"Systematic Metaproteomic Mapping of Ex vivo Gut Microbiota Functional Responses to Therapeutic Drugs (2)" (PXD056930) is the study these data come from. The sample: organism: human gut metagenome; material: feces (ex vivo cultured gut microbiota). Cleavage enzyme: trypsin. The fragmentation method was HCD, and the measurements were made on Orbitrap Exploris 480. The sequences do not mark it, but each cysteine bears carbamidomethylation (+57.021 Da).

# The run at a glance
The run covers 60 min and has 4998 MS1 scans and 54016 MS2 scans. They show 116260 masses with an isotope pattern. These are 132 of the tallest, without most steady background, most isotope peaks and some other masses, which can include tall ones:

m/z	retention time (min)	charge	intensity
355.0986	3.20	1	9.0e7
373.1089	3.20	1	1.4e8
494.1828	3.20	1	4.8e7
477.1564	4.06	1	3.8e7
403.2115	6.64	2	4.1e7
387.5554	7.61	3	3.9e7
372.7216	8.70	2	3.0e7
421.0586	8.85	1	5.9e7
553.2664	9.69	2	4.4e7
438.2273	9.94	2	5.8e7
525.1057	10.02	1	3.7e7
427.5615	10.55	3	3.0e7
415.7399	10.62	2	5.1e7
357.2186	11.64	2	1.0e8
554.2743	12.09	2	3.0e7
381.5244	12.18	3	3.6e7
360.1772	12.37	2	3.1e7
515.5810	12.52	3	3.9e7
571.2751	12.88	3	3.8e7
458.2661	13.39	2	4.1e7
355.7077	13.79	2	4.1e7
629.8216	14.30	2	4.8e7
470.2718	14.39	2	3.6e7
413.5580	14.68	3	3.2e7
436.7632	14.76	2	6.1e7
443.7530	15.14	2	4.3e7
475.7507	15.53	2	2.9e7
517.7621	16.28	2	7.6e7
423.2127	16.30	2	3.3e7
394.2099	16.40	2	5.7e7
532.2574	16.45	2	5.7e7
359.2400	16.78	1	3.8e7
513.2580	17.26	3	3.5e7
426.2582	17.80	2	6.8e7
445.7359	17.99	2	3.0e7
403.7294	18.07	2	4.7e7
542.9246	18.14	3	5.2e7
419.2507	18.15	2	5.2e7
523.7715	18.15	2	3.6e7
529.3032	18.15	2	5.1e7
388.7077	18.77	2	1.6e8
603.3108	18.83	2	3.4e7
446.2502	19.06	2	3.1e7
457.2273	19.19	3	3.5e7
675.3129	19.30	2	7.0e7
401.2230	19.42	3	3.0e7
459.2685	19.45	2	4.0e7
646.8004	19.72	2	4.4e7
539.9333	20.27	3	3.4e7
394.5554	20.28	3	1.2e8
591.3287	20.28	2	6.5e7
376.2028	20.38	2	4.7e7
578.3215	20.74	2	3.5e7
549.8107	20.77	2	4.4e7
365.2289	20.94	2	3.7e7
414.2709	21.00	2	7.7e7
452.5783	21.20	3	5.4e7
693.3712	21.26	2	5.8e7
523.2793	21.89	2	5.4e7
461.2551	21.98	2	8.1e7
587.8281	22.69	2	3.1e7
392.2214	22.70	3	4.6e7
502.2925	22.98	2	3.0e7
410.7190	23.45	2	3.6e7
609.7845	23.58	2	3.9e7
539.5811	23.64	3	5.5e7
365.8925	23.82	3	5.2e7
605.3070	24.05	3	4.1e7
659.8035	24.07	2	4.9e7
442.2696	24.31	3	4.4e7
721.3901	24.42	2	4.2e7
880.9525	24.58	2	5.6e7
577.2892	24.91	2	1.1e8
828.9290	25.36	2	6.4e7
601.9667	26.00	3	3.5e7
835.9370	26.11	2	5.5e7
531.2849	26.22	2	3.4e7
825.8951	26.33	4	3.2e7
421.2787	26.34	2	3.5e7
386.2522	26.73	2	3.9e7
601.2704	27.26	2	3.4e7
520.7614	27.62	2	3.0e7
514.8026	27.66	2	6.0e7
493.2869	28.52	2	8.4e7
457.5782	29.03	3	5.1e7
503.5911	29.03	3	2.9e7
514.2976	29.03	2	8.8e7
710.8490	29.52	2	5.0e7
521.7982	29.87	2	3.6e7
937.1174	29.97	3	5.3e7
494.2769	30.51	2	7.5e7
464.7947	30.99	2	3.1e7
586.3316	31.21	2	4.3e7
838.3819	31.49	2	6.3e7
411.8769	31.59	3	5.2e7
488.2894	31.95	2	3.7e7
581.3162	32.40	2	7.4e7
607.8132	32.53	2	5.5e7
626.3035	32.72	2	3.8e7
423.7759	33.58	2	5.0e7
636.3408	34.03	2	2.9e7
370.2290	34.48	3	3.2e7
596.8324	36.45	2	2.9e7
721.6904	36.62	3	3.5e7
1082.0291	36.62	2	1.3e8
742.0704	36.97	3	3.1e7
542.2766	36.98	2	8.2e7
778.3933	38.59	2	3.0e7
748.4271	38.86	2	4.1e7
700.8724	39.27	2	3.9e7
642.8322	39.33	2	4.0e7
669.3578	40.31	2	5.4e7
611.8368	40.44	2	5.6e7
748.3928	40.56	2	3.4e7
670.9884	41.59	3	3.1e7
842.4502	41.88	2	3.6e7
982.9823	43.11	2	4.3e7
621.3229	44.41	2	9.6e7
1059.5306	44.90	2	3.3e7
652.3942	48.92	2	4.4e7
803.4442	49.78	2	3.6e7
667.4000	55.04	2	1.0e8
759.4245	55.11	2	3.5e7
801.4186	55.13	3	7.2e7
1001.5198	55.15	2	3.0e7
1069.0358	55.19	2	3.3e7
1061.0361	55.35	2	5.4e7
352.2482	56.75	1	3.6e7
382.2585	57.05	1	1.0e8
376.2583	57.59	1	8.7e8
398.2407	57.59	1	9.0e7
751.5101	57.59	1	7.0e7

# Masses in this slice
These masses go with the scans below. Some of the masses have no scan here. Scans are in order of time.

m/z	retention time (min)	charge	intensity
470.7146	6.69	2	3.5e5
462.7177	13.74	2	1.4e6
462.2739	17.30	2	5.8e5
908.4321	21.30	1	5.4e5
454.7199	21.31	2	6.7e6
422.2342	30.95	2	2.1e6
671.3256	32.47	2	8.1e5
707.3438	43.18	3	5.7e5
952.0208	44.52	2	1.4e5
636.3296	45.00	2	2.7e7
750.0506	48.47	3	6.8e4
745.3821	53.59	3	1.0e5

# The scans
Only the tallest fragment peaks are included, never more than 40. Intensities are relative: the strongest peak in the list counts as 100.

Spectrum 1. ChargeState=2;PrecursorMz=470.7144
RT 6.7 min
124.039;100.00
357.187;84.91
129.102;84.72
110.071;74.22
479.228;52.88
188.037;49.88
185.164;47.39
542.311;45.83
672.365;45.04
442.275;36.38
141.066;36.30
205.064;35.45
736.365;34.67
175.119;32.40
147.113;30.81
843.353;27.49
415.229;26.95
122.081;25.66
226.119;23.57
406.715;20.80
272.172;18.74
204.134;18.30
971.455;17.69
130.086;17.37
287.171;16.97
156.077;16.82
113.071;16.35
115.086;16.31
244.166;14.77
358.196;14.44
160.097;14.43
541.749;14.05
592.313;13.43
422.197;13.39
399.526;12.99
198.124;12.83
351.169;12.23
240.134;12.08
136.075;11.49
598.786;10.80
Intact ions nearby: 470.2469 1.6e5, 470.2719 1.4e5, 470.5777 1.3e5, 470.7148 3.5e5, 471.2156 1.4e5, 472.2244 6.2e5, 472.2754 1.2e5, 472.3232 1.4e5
Candidate sequences:
* GM(+15.99)GSLGAM(+15.99)GK (0.99)
Annotated peaks: 129.102 (y1-H2O), 130.086 (y1-NH3), 141.066 (b2-CH4SO), 147.113 (y1), 204.134 (y2), 205.064 (b2), 287.171 (y3-CH4SO), 351.169 (y3), 415.229 (y5-CH4SO), 479.228 (y5), 592.313 (y6), 672.365 (y8-CH4SO), 736.365 (y8)

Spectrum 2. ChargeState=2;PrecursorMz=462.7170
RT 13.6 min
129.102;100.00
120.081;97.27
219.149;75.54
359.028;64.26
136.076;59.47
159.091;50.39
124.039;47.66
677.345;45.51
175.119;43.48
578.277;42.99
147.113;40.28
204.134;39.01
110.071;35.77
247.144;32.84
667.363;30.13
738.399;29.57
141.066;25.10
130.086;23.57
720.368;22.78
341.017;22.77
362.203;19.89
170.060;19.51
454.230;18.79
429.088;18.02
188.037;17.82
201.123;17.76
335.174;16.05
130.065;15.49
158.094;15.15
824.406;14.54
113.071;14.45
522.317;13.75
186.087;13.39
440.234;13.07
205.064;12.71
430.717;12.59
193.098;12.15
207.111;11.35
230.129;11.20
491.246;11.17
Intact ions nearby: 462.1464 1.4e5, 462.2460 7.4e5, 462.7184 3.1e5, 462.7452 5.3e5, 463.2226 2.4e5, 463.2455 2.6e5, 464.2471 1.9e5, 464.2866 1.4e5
Against scan 1, the neutral mass is about 15.99 Da lighter. The peaks in common include that scan's b2, y1 and y2. Shifted by that mass: scan 1's y3 to 335.174, y8 to 720.368.
Candidate sequences:
* GM(+15.99)GSLGAMGK (0.90)
Annotated peaks: 129.102 (y1-H2O), 130.086 (y1-NH3), 141.066 (b2-CH4SO), 147.113 (y1), 204.134 (y2), 205.064 (b2), 335.174 (y3), 430.717 (p-CH4SO 2+), 720.368 (y8)
Probably co-isolated: VFVSEGTGK [z=2] - 247.144 (b2), 362.203 (y4), 491.246 (y5), 578.277 (y6), 677.345 (y7)

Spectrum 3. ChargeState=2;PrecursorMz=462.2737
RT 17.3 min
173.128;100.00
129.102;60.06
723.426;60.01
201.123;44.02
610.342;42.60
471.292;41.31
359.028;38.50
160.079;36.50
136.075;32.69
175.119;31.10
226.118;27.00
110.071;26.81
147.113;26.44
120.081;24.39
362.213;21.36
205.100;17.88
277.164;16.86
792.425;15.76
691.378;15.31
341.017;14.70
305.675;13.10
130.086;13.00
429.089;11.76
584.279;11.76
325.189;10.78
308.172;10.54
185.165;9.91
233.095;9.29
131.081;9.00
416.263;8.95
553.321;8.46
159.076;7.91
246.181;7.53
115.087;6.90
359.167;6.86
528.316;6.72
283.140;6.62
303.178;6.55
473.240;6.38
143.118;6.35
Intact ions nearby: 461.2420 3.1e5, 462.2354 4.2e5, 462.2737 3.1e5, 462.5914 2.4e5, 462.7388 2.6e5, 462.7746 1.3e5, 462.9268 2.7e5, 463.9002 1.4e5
Candidate sequences:
* TVLGHIQR (0.99)
Annotated peaks: 110.071 (H immonium), 173.128 (a2), 175.119 (y1), 201.123 (b2), 277.164 (y4 2+), 303.178 (y2), 305.675 (y5 2+), 308.172 (internal LGH), 362.213 (y6 2+), 416.263 (y3), 553.321 (y4), 610.342 (y5), 723.426 (y6)

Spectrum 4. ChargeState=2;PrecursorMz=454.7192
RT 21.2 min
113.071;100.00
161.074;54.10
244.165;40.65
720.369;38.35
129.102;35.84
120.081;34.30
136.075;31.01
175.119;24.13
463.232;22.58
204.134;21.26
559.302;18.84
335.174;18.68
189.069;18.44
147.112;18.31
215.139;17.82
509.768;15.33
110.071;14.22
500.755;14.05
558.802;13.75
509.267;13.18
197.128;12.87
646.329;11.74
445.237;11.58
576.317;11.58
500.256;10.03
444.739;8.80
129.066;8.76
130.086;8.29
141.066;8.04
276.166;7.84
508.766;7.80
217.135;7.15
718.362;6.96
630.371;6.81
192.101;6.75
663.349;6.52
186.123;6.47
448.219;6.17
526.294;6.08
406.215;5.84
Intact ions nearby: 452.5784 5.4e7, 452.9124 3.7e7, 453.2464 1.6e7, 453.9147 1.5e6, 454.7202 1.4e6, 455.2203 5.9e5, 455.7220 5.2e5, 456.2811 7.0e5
Compared with scan 2, the neutral mass is about 16.00 Da lighter. The peaks in common include that scan's y1, y2, y3 and y8. Shifted by that mass: scan 2's b2 to 189.069.
Candidate sequences:
* GMGSLGAMGK (0.99)
Annotated peaks: 129.102 (y1-H2O), 130.086 (y1-NH3), 147.112 (y1), 161.074 (a2), 186.123 (y2-H2O), 189.069 (b2), 204.134 (y2), 335.174 (y3), 406.215 (y4), 463.232 (y5), 576.317 (y6), 646.329 (y7-NH3), 663.349 (y7), 720.369 (y8)

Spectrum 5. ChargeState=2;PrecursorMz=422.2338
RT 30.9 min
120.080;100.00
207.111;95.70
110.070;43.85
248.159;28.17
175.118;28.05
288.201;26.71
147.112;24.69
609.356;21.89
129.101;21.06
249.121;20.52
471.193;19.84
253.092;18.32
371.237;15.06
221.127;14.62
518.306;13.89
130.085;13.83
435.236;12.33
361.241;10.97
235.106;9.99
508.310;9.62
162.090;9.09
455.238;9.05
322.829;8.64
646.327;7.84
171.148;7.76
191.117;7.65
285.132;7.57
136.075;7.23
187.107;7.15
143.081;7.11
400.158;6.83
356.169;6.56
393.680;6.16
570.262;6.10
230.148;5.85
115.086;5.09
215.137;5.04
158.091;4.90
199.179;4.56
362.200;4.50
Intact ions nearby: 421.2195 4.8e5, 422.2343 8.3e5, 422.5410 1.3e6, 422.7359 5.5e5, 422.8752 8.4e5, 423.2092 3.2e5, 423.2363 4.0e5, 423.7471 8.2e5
Candidate sequences:
* SFTFITK (0.90)
Annotated peaks: 120.080 (F immonium), 129.101 (y1-H2O), 130.085 (y1-NH3), 147.112 (y1), 207.111 (a2), 215.137 (internal IT), 221.127 (internal FT-CO), 230.148 (y2-H2O), 235.106 (b2), 248.159 (y2), 249.121 (internal FT), 361.241 (y3), 508.310 (y4), 609.356 (y5)
Probably co-isolated: AFHDVNFM(+15.99)LR [z=3] - 175.118 (y1), 288.201 (y2), 356.169 (b3), 435.236 (y3), 471.193 (b4), 570.262 (b5)

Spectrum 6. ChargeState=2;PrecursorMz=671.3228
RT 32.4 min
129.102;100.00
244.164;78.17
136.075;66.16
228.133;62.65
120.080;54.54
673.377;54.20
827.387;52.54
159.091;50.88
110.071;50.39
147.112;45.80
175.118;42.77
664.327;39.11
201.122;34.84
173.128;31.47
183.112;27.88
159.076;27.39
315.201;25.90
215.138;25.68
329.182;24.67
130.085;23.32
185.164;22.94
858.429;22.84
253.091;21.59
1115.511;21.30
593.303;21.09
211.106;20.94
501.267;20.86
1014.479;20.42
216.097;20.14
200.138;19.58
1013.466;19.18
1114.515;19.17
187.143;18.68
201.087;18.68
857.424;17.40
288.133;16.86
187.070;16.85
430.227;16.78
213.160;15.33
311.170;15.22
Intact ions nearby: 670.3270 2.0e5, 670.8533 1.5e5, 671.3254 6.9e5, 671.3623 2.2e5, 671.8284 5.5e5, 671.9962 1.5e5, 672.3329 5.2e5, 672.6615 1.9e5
Candidate sequences:
* LNTWYYADAPK (0.90)
Annotated peaks: 129.102 (y1-H2O), 130.085 (y1-NH3), 136.075 (Y immonium), 147.112 (y1), 159.076 (internal AD-CO), 159.091 (W immonium), 187.070 (internal AD), 200.138 (a2), 211.106 (b2-NH3), 216.097 (internal NT), 228.133 (b2), 244.164 (y2), 288.133 (internal TW), 311.170 (b3-H2O), 315.201 (y3), 329.182 (b3), 430.227 (y4), 501.267 (y5), 664.327 (y6), 827.387 (y7), 1013.466 (y8), 1014.479 (y8 13C), 1114.515 (y9), 1115.511 (y9 13C)

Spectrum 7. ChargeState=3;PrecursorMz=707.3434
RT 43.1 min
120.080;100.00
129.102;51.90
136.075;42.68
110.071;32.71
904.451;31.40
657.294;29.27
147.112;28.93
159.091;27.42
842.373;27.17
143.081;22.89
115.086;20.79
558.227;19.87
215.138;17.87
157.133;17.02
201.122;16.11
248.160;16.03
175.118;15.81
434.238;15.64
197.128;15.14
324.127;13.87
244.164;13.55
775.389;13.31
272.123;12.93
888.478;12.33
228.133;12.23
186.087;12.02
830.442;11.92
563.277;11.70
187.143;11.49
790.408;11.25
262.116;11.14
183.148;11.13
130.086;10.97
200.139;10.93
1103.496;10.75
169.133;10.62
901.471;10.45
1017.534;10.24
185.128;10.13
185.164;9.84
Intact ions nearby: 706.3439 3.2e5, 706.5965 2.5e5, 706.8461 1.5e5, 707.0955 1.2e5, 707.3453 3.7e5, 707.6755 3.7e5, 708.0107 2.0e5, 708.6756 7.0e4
Candidate sequences:
* EGHYAVGQFNINNLEWTK (0.99)
Annotated peaks: 110.071 (H immonium), 120.080 (F immonium), 129.102 (y1-H2O), 130.086 (y1-NH3), 136.075 (Y immonium), 147.112 (y1), 159.091 (W immonium), 186.087 (internal GQ), 200.139 (internal NI-CO), 228.133 (internal NI), 248.160 (y2), 262.116 (internal FN), 324.127 (b3), 434.238 (y3), 558.227 (b5), 563.277 (y4), 657.294 (b6), 790.408 (y6), 842.373 (b8), 904.451 (y7), 1017.534 (y8), 1103.496 (b10)

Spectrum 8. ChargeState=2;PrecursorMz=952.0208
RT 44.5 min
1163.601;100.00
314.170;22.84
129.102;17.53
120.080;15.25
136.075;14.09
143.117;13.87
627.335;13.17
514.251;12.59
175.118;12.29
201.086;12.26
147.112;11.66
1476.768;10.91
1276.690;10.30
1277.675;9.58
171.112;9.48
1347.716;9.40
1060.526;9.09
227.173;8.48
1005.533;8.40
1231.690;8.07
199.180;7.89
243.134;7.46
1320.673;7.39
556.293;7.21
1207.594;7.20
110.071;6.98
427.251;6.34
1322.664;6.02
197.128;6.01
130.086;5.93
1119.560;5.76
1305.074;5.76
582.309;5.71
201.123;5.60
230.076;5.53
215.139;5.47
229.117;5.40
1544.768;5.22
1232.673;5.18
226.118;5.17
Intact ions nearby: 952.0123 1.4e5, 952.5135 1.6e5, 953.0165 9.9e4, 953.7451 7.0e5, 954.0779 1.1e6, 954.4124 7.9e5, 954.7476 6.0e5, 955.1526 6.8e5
Candidate sequences:
* AELIEAIPQGETISLYR (0.90)
Annotated peaks: 136.075 (Y immonium), 175.118 (y1), 197.128 (internal TI-H2O), 199.180 (internal LI-CO), 201.086 (b2), 201.123 (internal IS), 215.139 (internal TI), 226.118 (internal PQ), 227.173 (internal LI), 243.134 (internal EL), 314.170 (b3), 427.251 (b4), 556.293 (b5), 582.309 (y10 2+), 627.335 (b6), 1005.533 (b10-NH3), 1163.601 (y10), 1276.690 (y11), 1347.716 (y12), 1476.768 (y13)

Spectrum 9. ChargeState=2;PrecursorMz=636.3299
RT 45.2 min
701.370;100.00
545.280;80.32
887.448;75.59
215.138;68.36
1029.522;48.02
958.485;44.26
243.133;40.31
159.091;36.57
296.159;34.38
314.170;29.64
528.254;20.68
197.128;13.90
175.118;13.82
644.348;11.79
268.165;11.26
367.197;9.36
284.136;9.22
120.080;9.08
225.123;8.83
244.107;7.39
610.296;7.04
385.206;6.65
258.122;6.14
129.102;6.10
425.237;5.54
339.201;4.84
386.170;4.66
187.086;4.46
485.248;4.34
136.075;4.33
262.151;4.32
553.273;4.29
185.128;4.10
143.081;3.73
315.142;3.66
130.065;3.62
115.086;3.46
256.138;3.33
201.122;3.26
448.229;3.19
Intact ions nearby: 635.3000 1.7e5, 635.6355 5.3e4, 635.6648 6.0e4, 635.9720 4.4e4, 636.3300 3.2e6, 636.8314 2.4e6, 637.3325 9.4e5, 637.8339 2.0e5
Candidate sequences:
* ELAAWGVPWSR (0.99)
Annotated peaks: 115.086 (internal AA-CO), 143.081 (internal AA), 159.091 (W immonium), 175.118 (y1), 185.128 (internal LA), 197.128 (internal VP), 215.138 (a2), 225.123 (b2-H2O), 243.133 (b2), 244.107 (internal WG), 258.122 (internal AW), 262.151 (y2), 284.136 (internal PW), 296.159 (b3-H2O), 314.170 (b3), 315.142 (internal AWG), 367.197 (b4-H2O), 385.206 (b4), 448.229 (y3), 528.254 (y4-NH3), 545.280 (y4), 553.273 (b5-H2O), 610.296 (b6-H2O), 644.348 (y5), 701.370 (y6), 887.448 (y7), 958.485 (y8), 1029.522 (y9)

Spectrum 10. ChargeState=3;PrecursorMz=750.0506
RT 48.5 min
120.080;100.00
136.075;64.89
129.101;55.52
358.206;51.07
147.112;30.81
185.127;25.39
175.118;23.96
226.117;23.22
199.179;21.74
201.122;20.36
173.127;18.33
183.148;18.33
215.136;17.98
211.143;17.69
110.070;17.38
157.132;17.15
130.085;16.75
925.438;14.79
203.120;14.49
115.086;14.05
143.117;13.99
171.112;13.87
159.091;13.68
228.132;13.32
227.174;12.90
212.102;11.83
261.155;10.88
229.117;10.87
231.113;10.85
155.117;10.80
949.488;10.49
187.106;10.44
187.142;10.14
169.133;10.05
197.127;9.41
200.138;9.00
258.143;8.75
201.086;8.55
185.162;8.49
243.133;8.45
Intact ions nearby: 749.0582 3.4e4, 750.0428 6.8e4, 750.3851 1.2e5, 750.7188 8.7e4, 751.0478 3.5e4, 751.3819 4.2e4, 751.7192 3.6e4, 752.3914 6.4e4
Candidate sequences: unknown

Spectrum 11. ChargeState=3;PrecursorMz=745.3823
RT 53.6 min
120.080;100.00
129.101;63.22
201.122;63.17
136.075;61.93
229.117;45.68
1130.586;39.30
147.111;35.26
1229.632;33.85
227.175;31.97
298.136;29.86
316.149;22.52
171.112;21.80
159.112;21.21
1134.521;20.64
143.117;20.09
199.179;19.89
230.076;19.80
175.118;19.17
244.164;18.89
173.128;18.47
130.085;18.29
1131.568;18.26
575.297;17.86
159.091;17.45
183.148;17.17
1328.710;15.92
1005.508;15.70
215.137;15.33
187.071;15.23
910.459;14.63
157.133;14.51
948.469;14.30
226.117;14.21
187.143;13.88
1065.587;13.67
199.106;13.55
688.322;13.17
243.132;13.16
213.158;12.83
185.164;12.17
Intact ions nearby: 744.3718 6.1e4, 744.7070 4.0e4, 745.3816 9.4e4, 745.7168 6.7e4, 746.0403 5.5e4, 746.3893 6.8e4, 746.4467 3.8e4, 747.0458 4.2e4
Candidate sequences:
* IDSVFGDTAVVTEWLKDNPK (0.90)
Annotated peaks: 120.080 (F immonium), 129.101 (y1-H2O), 130.085 (y1-NH3), 143.117 (internal AV-CO), 147.111 (y1), 159.091 (W immonium), 171.112 (internal AV), 201.122 (a2), 229.117 (b2), 230.076 (internal DN), 244.164 (y2), 298.136 (b3-H2O), 316.149 (b3), 910.459 (y16 2+), 1130.586 (y9), 1229.632 (y10), 1328.710 (y11)

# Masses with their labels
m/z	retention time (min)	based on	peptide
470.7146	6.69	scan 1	GM(+15.99)GSLGAM(+15.99)GK
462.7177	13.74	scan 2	GM(+15.99)GSLGAMGK
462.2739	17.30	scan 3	TVLGHIQR
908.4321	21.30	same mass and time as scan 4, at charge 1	GMGSLGAMGK
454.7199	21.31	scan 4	GMGSLGAMGK
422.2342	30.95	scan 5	SFTFITK
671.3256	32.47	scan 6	LNTWYYADAPK
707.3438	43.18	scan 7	EGHYAVGQFNINNLEWTK
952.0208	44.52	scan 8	AELIEAIPQGETISLYR
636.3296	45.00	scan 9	ELAAWGVPWSR
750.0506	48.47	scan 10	unassigned
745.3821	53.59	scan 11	IDSVFGDTAVVTEWLKDNPK